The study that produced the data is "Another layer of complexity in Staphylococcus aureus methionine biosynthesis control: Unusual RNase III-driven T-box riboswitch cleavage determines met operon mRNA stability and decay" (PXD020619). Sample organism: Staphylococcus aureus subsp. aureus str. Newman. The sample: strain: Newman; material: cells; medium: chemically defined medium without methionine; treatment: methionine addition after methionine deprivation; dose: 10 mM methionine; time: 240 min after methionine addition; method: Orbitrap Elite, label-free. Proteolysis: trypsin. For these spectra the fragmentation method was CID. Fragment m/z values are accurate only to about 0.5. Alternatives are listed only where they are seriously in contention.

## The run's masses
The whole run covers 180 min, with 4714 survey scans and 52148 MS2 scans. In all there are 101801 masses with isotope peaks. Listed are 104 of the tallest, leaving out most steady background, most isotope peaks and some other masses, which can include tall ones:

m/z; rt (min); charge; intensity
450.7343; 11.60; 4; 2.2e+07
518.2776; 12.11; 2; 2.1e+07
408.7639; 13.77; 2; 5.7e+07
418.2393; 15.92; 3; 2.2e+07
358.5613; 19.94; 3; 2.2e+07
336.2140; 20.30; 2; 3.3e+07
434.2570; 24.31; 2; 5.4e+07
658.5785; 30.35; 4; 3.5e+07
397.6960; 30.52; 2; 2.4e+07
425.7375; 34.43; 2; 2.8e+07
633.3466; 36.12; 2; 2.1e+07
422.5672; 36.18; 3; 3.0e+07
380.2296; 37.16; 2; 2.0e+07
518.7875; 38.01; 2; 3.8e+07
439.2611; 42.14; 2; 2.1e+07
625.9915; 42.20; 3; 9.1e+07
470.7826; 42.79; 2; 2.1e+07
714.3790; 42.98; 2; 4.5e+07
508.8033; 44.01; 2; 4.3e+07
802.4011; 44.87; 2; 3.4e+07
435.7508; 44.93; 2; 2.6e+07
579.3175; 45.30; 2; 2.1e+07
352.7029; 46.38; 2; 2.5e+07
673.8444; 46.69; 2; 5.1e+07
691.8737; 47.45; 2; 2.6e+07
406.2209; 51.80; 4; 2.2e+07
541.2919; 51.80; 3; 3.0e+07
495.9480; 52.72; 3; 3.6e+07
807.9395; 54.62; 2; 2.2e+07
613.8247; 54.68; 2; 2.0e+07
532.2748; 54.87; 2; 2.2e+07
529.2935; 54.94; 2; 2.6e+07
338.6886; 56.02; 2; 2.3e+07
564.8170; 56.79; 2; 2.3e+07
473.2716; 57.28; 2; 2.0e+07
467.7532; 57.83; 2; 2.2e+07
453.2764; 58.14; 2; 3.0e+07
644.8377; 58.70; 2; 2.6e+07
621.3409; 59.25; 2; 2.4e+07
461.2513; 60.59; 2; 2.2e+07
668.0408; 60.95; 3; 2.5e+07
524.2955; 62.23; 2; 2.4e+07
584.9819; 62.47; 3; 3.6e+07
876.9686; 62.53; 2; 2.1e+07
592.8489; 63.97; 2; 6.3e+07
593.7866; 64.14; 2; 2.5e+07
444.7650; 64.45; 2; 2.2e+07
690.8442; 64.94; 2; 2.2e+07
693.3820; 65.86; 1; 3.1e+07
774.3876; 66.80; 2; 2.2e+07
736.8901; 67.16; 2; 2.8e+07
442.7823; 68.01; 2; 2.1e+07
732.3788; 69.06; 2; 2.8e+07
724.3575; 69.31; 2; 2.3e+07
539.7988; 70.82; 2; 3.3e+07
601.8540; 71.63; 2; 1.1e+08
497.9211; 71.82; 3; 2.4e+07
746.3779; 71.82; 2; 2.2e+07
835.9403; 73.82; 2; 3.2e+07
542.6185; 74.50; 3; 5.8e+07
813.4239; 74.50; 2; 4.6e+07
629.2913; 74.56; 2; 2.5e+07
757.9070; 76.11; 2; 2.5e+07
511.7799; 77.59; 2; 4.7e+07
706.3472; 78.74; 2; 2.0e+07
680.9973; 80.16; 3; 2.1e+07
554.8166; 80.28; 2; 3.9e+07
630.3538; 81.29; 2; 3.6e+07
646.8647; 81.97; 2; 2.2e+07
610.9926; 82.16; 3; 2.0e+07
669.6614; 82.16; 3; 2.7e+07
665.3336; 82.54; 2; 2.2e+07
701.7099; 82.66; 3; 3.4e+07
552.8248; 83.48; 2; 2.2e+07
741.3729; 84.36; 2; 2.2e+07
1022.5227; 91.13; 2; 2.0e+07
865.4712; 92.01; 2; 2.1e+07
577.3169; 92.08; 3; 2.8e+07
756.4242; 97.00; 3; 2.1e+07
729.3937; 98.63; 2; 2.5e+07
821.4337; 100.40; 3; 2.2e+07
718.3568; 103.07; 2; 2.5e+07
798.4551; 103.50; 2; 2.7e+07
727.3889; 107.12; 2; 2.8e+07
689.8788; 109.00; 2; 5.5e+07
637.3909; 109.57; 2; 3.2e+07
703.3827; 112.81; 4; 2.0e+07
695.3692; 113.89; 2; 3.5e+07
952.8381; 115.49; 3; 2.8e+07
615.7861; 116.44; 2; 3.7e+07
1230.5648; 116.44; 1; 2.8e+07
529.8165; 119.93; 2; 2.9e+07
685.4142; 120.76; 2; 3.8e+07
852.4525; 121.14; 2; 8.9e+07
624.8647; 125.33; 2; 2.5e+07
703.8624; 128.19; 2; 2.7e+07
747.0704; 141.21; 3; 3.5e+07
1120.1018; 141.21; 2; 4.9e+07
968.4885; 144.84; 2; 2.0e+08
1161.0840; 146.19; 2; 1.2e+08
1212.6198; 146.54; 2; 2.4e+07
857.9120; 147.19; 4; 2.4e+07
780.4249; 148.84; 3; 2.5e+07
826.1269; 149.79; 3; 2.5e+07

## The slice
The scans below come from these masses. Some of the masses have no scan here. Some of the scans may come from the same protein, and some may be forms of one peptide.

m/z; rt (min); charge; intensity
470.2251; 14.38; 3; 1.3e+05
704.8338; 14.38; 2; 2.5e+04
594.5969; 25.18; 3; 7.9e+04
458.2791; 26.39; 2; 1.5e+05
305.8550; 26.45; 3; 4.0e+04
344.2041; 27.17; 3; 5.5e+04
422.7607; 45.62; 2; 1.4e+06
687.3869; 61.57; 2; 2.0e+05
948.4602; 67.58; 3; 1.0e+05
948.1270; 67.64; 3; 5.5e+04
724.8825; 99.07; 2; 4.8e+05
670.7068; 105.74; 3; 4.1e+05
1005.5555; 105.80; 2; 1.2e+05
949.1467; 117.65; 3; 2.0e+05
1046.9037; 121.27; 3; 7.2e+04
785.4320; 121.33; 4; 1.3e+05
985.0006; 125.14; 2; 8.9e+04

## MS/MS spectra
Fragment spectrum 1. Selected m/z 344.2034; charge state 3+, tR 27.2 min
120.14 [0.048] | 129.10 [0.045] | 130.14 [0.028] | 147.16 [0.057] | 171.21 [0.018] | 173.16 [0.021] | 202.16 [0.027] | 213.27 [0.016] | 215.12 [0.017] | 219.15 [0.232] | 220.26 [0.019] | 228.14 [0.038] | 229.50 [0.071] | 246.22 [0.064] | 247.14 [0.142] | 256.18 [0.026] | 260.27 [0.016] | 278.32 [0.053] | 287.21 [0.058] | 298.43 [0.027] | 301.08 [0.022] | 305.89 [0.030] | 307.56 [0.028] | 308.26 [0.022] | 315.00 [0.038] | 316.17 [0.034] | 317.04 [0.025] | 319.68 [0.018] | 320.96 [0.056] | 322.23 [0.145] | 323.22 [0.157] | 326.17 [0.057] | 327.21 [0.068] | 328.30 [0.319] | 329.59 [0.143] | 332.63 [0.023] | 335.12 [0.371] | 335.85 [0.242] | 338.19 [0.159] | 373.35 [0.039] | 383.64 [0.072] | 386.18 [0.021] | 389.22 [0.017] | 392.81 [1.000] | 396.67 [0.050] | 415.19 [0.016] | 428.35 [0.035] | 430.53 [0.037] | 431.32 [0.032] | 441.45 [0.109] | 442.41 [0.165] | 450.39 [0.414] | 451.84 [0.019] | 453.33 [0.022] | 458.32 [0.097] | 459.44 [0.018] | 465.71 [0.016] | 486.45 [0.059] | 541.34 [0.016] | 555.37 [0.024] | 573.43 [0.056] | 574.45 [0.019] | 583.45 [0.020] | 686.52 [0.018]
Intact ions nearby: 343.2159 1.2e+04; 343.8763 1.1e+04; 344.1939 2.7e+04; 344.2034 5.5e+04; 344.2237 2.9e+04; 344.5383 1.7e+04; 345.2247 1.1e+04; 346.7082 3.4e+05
Peptide candidates:
  MKEPSIVVK - secure
From: UvrABC system protein A (uvrA, P63382)
Labelled peaks: [(450.39, "y8++"), (335.12, "b6-H2O++ or b6-NH3++"), (328.30, "y3-NH3+"), (338.19, "precursor-H2O+++"), (441.45, "y8-H2O++ or y4-NH3+"), (458.32, "y4+"), (246.22, "y2+"), (287.21, "b5++"), (147.16, "y1+"), (573.43, "b5+"), (574.45, "b5+ M+1"), (459.44, "y4+ M+1")]

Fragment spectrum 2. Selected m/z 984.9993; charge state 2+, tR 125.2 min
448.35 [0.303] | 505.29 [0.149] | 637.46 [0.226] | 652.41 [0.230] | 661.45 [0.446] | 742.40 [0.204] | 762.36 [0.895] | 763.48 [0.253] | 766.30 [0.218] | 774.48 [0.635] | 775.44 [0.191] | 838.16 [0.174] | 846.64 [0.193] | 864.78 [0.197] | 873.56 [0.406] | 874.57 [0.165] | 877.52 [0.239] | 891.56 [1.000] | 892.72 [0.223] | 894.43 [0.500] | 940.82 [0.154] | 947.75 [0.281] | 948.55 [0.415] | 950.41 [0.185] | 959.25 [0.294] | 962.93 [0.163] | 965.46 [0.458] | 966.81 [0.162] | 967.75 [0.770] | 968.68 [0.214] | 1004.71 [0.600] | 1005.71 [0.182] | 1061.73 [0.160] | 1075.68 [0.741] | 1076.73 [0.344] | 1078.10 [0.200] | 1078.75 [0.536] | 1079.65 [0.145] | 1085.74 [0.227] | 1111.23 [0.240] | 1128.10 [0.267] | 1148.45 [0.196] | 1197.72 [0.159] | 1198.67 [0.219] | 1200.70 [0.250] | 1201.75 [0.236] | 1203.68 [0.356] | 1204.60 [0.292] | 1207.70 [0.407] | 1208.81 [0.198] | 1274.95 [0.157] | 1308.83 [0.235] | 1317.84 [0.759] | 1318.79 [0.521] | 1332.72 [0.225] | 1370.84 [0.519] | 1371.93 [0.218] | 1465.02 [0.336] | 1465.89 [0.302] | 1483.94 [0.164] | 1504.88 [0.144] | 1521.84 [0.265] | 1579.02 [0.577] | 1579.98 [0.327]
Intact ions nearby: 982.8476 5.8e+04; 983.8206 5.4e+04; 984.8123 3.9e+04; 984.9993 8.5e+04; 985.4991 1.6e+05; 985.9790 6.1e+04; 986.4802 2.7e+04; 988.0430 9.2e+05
Peptide candidates:
  (cam)-YGINFNQALETGGVMLGK - favoured
From: Uncharacterized protein (NWMN_2585, A0A0H3KFF1), if the peptide is right
Labelled peaks: [(891.56, "y9+"), (762.36, "y8+"), (1317.84, "y13+"), (1075.68, "y11+"), (1004.71, "y10+"), (1579.02, "y15+"), (1078.75, "b9+"), (1318.79, "y13+ M+1"), (894.43, "b7+"), (965.46, "b8+"), (661.45, "y7+"), (948.55, "b8-NH3+"), (1207.70, "b10+"), (1203.68, "y12+"), (1076.73, "y11+ M+1"), (1465.02, "y14+"), (1579.98, "y15+ M+1"), (448.35, "y4+"), (1465.89, "y14+ M+1"), (1204.60, "y12+ M+1"), (1521.84, "b14+"), (763.48, "y8+ M+1"), (877.52, "b7-NH3+"), (1308.83, "b11+"), (652.41, "b5+"), (892.72, "y9+ M+1"), (766.30, "b6+"), (1208.81, "b10+ M+1"), (846.64, "y16++"), (1005.71, "y10+ M+1"), (1061.73, "b9-NH3+"), (505.29, "b4+"), (1079.65, "b9+ M+1"), (1504.88, "b14-NH3+")]

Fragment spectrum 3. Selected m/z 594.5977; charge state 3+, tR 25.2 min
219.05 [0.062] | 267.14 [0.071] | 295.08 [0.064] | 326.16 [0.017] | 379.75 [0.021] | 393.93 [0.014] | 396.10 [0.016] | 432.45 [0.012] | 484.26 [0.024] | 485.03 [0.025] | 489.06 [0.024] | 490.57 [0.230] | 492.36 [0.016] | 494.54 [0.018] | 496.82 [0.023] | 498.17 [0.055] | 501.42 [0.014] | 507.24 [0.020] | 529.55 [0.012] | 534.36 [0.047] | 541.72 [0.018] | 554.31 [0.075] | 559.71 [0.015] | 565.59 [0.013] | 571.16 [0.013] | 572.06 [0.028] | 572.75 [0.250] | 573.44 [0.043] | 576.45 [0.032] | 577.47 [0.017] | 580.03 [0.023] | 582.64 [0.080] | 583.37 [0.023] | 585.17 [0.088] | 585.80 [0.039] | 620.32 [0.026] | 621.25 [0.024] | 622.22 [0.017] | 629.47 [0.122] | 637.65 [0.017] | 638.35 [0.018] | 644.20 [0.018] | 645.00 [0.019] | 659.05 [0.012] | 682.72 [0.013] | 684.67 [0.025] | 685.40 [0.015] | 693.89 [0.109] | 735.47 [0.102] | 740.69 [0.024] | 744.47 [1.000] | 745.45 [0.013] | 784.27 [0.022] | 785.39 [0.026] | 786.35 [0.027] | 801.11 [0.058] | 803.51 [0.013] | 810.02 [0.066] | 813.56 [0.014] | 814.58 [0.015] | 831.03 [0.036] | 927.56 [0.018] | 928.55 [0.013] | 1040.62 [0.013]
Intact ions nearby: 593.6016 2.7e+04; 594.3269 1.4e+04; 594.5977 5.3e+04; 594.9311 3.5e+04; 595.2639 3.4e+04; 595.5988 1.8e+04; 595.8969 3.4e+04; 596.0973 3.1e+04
Peptide candidates:
  YMTELPC(cam)ETC(cam)HGKR - secure
From: UvrABC system protein A (uvrA, P63382)
Labelled peaks: [(744.47, "y12++"), (572.75, "y9++"), (490.57, "y12-H2O+++"), (629.47, "y10++"), (693.89, "y11++"), (735.47, "b6+ or y12-H2O++"), (554.31, "b9-H2O++"), (267.14, "a2+"), (810.02, "y13++"), (295.08, "b2+"), (379.75, "y6++"), (507.24, "b4-H2O+")]

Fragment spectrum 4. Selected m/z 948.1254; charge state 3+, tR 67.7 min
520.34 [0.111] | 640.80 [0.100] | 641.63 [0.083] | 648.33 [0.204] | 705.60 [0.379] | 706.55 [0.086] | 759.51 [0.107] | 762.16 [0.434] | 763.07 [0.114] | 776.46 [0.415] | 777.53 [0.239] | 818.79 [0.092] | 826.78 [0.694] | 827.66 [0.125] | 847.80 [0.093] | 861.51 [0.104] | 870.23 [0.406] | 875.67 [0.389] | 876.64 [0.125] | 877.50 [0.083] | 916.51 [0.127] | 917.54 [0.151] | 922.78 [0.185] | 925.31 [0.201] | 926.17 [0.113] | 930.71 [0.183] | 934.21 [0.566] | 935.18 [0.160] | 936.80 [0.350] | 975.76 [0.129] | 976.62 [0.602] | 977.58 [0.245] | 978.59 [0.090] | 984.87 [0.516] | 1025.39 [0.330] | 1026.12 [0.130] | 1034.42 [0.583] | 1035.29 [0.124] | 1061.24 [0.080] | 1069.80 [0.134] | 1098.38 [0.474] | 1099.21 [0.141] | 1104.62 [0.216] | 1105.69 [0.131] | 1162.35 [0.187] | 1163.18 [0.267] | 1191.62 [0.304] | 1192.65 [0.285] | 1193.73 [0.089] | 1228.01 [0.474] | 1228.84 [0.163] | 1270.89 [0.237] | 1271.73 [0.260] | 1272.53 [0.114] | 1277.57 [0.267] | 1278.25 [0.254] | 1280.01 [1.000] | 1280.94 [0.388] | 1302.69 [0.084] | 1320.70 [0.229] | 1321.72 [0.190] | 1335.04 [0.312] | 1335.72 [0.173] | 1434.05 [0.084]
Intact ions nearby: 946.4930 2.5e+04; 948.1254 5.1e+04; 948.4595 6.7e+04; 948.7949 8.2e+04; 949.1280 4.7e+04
Peptide candidates:
  VGKPYC(cam)PNHNIEIESQTVQQMVDR - secure
From: UvrABC system protein A (uvrA, P63382)
Labelled peaks: [(1280.01, "y21++"), (826.78, "b14++"), (976.62, "y8+"), (1034.42, "b18++"), (934.21, "b16++"), (984.87, "b17++"), (1098.38, "b19++"), (1228.01, "b21++"), (762.16, "b13++"), (776.46, "y6+"), (870.23, "b15++"), (875.67, "y7+"), (705.60, "b12++ or b6+"), (1025.39, "b18-H2O++"), (1335.04, "b23++"), (1191.62, "y10+"), (1192.65, "y10+ M+1"), (1277.57, "b22++"), (977.58, "y8+ M+1"), (777.53, "y6+ M+1"), (1320.70, "y11+"), (1104.62, "y9+"), (648.33, "y5+"), (925.31, "b16-H2O++"), (1321.72, "y11+ M+1"), (1162.35, "b20++"), (1069.80, "y18++"), (1105.69, "y9+ M+1"), (975.76, "b17-H2O++"), (916.51, "b8+"), (876.64, "y7+ M+1"), (520.34, "y4+"), (759.51, "y6-NH3+"), (1434.05, "y12+"), (1302.69, "y11-H2O+")]

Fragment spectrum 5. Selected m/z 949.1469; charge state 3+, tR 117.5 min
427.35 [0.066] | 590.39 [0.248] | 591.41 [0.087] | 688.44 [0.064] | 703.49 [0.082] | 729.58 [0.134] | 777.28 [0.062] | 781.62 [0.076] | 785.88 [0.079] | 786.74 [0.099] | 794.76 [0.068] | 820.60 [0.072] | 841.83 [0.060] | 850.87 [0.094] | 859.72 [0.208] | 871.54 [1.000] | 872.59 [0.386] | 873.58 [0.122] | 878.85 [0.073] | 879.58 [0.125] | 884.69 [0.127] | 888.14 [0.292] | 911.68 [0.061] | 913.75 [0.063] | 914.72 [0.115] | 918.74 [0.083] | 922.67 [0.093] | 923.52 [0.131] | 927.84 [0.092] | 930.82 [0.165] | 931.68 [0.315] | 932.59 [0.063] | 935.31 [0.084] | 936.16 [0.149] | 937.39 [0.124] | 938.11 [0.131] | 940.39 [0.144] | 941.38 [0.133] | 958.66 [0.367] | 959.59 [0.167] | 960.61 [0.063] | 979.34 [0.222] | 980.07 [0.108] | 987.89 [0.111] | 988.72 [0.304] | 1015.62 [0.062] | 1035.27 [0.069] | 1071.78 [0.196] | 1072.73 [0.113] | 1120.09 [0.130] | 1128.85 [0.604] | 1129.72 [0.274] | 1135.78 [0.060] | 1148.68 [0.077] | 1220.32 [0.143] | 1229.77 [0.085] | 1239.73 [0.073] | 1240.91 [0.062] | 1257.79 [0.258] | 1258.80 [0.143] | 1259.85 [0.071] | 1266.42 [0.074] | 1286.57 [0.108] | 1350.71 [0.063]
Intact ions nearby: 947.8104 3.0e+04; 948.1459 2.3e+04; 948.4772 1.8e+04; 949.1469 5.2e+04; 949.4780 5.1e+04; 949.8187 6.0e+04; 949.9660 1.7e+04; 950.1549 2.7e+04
Peptide candidates:
  QFLGQMDKPDVDTIEGLSPAISIDQK - probable
From: UvrABC system protein A (uvrA, P63382)
Labelled peaks: [(871.54, "y8+"), (1128.85, "y11+ or b21++"), (872.59, "y8+ M+1"), (958.66, "y9+"), (931.68, "b8-NH3+"), (888.14, "b16++"), (1257.79, "y12+"), (590.39, "y5+"), (859.72, "b15++"), (1071.78, "y10+"), (959.59, "y9+ M+1"), (1258.80, "y12+ M+1"), (729.58, "b13-H2O++"), (1072.73, "y10+ M+1"), (987.89, "b18++"), (1286.57, "b24++"), (591.41, "y5+ M+1"), (703.49, "y6+"), (1239.73, "y12-H2O+"), (820.60, "b7+"), (932.59, "b8-NH3+ M+1"), (1240.91, "y12-H2O+ M+1")]

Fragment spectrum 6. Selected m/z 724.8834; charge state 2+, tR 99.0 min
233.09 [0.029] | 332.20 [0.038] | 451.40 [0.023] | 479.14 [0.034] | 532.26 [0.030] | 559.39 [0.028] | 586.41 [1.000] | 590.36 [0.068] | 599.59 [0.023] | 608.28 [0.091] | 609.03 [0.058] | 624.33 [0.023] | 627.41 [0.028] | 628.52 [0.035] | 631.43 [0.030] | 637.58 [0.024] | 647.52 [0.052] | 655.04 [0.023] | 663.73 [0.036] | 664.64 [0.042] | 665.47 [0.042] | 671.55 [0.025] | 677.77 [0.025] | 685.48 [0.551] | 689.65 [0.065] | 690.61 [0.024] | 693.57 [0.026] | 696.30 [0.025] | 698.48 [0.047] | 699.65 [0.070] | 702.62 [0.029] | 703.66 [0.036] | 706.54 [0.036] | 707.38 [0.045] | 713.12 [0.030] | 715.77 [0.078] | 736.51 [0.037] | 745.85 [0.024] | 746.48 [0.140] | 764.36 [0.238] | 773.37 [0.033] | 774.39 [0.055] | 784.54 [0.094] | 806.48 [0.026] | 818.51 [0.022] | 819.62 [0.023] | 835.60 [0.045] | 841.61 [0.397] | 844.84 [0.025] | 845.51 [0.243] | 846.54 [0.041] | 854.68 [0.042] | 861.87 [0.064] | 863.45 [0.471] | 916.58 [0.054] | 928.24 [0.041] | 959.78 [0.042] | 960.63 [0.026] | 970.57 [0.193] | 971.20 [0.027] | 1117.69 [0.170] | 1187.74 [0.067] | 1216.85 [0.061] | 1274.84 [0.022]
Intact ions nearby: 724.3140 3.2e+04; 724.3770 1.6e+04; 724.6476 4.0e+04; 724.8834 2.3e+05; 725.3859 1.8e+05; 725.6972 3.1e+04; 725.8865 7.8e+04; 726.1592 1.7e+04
Peptide candidates:
  TMVFEGVVPNISR - secure
From: UvrABC system protein A (uvrA, P63382)
Labelled peaks: [(586.41, "y5+"), (685.48, "y6+"), (863.45, "b8+"), (841.61, "y8+"), (845.51, "b8-H2O+"), (764.36, "b7+"), (970.57, "y9+"), (1117.69, "y10+"), (746.48, "b7-H2O+"), (784.54, "y7+"), (608.28, "b5+"), (590.36, "b5-H2O+"), (1187.74, "b11+"), (1216.85, "y11+"), (609.03, "y11++"), (846.54, "b8-H2O+ M+1"), (332.20, "b3+"), (233.09, "b2+"), (559.39, "y10++"), (451.40, "a4+"), (1274.84, "b12+")]

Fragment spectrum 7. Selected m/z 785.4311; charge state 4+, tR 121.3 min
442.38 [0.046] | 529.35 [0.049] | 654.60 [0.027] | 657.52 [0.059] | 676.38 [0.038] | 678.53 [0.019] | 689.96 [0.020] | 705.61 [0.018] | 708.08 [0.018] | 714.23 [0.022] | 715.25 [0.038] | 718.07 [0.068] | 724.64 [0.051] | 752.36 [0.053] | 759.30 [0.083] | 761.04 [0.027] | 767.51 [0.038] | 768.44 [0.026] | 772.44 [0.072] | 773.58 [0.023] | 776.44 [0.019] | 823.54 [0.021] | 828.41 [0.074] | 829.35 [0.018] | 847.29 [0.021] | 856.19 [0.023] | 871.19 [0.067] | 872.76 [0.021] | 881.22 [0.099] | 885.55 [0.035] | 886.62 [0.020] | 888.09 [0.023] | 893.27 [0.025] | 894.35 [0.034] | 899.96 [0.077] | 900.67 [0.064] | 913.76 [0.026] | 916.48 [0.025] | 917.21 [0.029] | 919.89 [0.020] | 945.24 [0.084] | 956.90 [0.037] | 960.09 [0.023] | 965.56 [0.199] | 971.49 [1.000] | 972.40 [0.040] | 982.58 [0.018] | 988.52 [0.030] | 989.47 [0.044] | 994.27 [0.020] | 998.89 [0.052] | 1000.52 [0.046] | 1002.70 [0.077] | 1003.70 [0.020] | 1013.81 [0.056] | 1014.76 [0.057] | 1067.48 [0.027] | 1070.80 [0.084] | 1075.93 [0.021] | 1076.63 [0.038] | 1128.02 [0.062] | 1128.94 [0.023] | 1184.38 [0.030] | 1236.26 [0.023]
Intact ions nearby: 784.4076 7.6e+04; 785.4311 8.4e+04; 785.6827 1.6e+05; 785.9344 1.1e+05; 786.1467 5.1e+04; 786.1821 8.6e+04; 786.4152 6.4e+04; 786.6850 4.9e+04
Peptide candidates:
  VKPGLYDKIEGIDQLDKIIDIDQSPIGR - secure
From: UvrABC system protein A (uvrA, P63382)
Labelled peaks: [(971.49, "y26+++"), (965.56, "y26-H2O+++ or y26-NH3+++"), (772.44, "y7+"), (1014.76, "b9+"), (529.35, "y5+"), (1000.52, "y9+"), (442.38, "y4+"), (885.55, "y8+"), (856.19, "y15++"), (886.62, "y8+ M+1")]

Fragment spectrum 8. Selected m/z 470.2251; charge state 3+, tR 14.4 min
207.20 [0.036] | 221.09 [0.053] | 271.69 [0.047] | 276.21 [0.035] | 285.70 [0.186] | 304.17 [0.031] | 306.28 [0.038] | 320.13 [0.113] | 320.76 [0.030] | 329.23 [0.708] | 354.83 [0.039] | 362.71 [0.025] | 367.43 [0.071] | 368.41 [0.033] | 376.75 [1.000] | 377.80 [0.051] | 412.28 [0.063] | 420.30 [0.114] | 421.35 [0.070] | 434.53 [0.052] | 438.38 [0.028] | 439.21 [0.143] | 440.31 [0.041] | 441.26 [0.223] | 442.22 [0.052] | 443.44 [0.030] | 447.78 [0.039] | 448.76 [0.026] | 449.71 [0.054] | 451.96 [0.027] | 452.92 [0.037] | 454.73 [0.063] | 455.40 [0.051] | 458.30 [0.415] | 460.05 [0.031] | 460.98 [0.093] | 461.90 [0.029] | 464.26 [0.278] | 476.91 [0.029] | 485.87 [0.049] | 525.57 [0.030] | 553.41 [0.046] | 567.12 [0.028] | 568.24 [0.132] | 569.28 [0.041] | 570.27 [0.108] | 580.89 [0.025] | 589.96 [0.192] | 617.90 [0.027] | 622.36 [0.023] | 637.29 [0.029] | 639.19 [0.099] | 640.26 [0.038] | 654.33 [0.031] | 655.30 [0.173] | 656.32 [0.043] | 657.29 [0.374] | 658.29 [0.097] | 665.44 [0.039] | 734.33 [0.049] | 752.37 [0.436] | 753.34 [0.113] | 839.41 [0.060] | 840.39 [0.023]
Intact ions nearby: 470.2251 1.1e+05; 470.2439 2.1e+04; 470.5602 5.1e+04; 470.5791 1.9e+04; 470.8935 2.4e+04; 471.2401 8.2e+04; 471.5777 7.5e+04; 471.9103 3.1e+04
Peptide candidates:
  RFHESPSEYTR - secure
From: UvrABC system protein A (uvrA, P63382)
Labelled peaks: [(376.75, "y6++"), (329.23, "b5++"), (752.37, "y6+"), (657.29, "b5+"), (464.26, "precursor-H2O+++"), (441.26, "b3+"), (285.70, "b4++"), (655.30, "y5+"), (439.21, "y3+"), (568.24, "y4+"), (420.30, "y7++"), (753.34, "y6+ M+1"), (570.27, "b4+"), (658.29, "b5+ M+1"), (839.41, "y7+"), (442.22, "b3+ M+1"), (656.32, "y5+ M+1"), (569.28, "y4+ M+1"), (440.31, "y3+ M+1"), (304.17, "b2+"), (840.39, "y7+ M+1")]

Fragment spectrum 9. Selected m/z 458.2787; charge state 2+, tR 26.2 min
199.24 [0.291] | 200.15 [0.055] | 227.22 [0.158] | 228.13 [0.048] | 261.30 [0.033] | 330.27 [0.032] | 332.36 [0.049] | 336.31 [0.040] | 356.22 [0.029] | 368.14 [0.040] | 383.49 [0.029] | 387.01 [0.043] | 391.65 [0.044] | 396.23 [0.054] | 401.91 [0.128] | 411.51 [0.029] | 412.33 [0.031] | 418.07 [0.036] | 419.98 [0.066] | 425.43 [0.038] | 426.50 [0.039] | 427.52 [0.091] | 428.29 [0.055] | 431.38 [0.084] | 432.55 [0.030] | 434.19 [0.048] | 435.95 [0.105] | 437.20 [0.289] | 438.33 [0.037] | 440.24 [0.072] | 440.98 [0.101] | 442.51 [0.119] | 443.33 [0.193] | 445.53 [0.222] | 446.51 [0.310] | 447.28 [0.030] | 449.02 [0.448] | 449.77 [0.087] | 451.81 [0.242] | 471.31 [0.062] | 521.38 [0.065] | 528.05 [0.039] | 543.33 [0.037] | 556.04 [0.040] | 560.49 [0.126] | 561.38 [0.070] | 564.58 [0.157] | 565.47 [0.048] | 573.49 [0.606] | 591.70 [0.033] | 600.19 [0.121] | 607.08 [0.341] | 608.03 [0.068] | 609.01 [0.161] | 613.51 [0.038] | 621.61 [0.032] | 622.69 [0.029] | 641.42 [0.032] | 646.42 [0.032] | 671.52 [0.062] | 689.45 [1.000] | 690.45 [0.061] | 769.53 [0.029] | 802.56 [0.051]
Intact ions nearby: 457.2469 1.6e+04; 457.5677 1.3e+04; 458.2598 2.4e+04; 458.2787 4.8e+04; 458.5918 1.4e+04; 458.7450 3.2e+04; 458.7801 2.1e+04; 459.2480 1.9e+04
Peptide candidates:
  LIEDIGKK - secure
From: UvrABC system protein A (uvrA, P63382)
Labelled peaks: [(689.45, "y6+"), (449.02, "precursor-H2O++"), (199.24, "a2+"), (445.53, "y4+"), (443.33, "a4+"), (227.22, "b2+"), (401.91, "y7++"), (560.49, "y5+"), (671.52, "y6-H2O+"), (471.31, "b4+"), (690.45, "y6+ M+1"), (802.56, "y7+"), (332.36, "y3+"), (641.42, "b6+"), (356.22, "b3+"), (769.53, "b7+")]

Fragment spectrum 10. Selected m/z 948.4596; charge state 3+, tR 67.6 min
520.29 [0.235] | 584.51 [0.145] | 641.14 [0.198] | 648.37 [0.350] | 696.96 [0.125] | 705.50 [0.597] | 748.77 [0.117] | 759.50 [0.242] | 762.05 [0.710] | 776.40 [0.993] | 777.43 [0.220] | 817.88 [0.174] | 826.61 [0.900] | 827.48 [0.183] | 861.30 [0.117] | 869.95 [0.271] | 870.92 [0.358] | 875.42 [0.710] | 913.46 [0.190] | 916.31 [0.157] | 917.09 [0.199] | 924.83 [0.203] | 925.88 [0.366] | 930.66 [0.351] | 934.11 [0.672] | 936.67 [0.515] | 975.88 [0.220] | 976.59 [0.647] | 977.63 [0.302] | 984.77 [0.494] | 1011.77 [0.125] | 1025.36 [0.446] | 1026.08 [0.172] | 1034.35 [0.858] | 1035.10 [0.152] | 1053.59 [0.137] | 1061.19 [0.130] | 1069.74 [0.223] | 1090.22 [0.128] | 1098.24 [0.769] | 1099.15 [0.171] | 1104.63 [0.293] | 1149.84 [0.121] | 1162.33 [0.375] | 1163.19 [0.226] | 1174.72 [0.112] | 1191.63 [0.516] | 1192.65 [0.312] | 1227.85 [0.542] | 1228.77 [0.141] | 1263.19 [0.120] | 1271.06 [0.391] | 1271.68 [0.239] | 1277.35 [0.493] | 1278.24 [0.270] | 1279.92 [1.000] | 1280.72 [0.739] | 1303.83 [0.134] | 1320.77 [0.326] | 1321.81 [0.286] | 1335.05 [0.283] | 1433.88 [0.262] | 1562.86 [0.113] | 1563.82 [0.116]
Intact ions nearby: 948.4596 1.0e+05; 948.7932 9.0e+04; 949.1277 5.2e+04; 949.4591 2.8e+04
Peptide candidates:
  VGKPYC(cam)PNHNIEIESQTVQQMVDR with an M+1 precursor - probable
From: UvrABC system protein A (uvrA, P63382)
Labelled peaks: [(1279.92, "y21++"), (776.40, "y6+"), (826.61, "b14++"), (1034.35, "b18++"), (1098.24, "b19++"), (762.05, "b13++"), (875.42, "y7+"), (934.11, "b16++"), (976.59, "y8+"), (705.50, "b12++ or b6+"), (1227.85, "b21++"), (1191.63, "y10+"), (984.77, "b17++"), (1277.35, "b22++"), (1162.33, "b20++"), (648.37, "y5+"), (1320.77, "y11+"), (1192.65, "y10+ M+1"), (977.63, "y8+ M+1"), (1104.63, "y9+"), (1321.81, "y11+ M+1"), (869.95, "b15++"), (1433.88, "y12+"), (759.50, "y6-NH3+"), (520.29, "y4+"), (1069.74, "y18++"), (777.43, "y6+ M+1"), (641.14, "b11++"), (584.51, "b10++"), (1053.59, "b9+"), (1149.84, "y19++"), (1563.82, "y13+ M+1"), (1562.86, "y13+"), (1174.72, "y10-NH3+")]

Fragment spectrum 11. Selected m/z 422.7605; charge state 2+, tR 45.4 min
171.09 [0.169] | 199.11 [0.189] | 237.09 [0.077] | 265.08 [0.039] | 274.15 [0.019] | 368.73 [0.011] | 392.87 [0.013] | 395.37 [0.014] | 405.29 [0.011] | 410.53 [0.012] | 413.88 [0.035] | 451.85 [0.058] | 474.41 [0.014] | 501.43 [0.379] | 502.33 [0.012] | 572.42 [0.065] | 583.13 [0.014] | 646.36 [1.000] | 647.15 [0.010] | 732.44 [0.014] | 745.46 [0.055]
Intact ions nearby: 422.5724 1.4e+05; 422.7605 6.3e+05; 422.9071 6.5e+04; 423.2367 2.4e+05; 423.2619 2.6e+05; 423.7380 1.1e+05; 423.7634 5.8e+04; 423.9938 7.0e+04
Peptide candidates:
  VVGDLTIK - probable
From: Uncharacterized protein (NWMN_2585, A0A0H3KFF1)
Labelled peaks: [(646.36, "y6+"), (199.11, "b2+"), (171.09, "a2+"), (572.42, "y5-NH3+"), (745.46, "y7+"), (413.88, "precursor-H2O++")]

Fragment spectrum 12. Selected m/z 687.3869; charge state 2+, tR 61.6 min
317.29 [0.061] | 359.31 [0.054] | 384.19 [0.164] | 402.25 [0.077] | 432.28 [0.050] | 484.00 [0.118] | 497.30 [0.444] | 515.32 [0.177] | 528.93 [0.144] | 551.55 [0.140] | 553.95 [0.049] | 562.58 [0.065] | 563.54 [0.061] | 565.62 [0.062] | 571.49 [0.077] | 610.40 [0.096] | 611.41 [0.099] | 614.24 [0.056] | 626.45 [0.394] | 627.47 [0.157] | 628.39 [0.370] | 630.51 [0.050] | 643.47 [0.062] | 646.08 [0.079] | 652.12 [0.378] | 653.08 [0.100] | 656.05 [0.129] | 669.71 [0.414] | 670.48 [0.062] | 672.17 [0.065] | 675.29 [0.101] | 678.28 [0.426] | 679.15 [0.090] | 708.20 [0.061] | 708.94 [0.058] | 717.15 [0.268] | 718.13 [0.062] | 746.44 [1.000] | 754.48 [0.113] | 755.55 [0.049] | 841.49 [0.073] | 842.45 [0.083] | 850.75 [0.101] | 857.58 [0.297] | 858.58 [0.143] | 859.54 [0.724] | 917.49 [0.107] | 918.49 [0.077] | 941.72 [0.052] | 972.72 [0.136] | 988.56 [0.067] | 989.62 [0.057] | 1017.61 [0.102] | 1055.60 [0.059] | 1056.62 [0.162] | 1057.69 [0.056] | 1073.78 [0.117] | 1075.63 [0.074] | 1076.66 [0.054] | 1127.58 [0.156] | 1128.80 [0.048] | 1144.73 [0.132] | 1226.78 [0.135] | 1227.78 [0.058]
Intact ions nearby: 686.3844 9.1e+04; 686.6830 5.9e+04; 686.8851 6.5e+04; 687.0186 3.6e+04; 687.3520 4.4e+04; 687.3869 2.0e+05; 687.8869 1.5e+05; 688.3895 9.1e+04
Peptide candidates:
  (cam)-ATATIIPSSINTK - uncertain
From: Uncharacterized protein (NWMN_2585, A0A0H3KFF1), if the peptide is right
Labelled peaks: [(746.44, "y7+"), (859.54, "y8+"), (497.30, "b5-H2O+"), (678.28, "precursor-H2O++"), (628.39, "b6+"), (515.32, "b5+"), (384.19, "b4-H2O+"), (1056.62, "y10-NH3+"), (1127.58, "y11-NH3+"), (972.72, "y9+"), (1144.73, "y11+"), (1073.78, "y10+"), (610.40, "b6-H2O+"), (842.45, "y8-NH3+"), (402.25, "b4+"), (841.49, "y8-H2O+"), (1055.60, "y10-H2O+"), (1057.69, "y10-NH3+ M+1")]

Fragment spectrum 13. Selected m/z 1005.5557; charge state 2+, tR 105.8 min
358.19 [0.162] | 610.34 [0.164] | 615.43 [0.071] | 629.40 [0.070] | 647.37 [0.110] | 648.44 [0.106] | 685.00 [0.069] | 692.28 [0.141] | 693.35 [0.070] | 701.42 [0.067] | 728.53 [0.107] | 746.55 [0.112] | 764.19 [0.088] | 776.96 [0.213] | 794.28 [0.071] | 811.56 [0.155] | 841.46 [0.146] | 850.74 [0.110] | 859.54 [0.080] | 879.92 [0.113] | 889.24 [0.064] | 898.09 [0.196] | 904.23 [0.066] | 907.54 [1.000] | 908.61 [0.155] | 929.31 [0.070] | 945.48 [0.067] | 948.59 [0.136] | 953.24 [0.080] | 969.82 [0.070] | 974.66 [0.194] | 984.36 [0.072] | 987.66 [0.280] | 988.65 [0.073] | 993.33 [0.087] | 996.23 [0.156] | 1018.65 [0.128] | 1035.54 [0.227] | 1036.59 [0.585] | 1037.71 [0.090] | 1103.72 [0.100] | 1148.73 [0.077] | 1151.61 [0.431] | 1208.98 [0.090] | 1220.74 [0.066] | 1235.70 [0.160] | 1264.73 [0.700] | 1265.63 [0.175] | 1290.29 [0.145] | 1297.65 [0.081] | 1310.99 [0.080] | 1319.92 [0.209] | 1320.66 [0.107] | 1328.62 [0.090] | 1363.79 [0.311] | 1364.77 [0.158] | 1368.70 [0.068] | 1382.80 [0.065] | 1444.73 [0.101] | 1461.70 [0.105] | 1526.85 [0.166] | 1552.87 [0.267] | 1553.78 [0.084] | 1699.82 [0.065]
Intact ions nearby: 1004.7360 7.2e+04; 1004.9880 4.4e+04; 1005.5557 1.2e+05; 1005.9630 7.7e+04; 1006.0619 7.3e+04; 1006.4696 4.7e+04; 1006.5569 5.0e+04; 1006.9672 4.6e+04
Peptide candidates:
  LTGVLYVLDEPSIGLHQR - secure
From: UvrABC system protein A (uvrA, P63382)
Labelled peaks: [(907.54, "y8+"), (1264.73, "y11+"), (1036.59, "y9+"), (1151.61, "y10+"), (1363.79, "y12+"), (1552.87, "b15-H2O+"), (974.66, "b9+"), (1265.63, "y11+ M+1"), (1526.85, "y13+"), (610.34, "y5+"), (1364.77, "y12+ M+1"), (811.56, "y14-H2O++"), (908.61, "y8+ M+1"), (841.46, "b8-H2O+"), (1018.65, "y9-H2O+"), (746.55, "b7+"), (647.37, "b6+"), (728.53, "b7-H2O+"), (1103.72, "b10+"), (1037.71, "y9+ M+1"), (764.19, "y13++"), (1553.78, "b15-H2O+ M+1"), (859.54, "b8+"), (629.40, "b6-H2O+"), (1382.80, "b13-H2O+")]

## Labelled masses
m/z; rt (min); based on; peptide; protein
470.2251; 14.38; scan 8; RFHESPSEYTR; uvrA
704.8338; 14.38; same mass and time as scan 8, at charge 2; RFHESPSEYTR; uvrA
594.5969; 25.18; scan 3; YMTELPC(cam)ETC(cam)HGKR; uvrA
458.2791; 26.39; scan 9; LIEDIGKK; uvrA
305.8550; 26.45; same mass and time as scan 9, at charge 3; LIEDIGKK; uvrA
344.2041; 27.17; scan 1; MKEPSIVVK; uvrA
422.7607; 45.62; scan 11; VVGDLTIK; Uncharacterized protein (A0A0H3KFF1)
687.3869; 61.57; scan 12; (cam)-ATATIIPSSINTK (uncertain); Uncharacterized protein (A0A0H3KFF1), if the peptide is right
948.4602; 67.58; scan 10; VGKPYC(cam)PNHNIEIESQTVQQMVDR with an M+1 precursor; uvrA
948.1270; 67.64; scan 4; VGKPYC(cam)PNHNIEIESQTVQQMVDR; uvrA
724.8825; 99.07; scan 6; TMVFEGVVPNISR; uvrA
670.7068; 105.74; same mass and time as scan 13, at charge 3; LTGVLYVLDEPSIGLHQR; uvrA
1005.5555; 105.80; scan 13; LTGVLYVLDEPSIGLHQR; uvrA
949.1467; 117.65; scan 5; QFLGQMDKPDVDTIEGLSPAISIDQK; uvrA
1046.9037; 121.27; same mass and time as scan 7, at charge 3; VKPGLYDKIEGIDQLDKIIDIDQSPIGR; uvrA
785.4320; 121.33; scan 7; VKPGLYDKIEGIDQLDKIIDIDQSPIGR; uvrA
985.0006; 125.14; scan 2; (cam)-YGINFNQALETGGVMLGK (uncertain); Uncharacterized protein (A0A0H3KFF1), if the peptide is right

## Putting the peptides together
- Scans 1, 3, 4, 5, 6, 7, 8, 9, 10 and 13: 9 peptides of UvrABC system protein A (uvrA, P63382). These scans cover residues 1-9, 65-90, 117-140, 167-174, 371-394, 400-413, 505-522 and 666-693 of its 948 residues.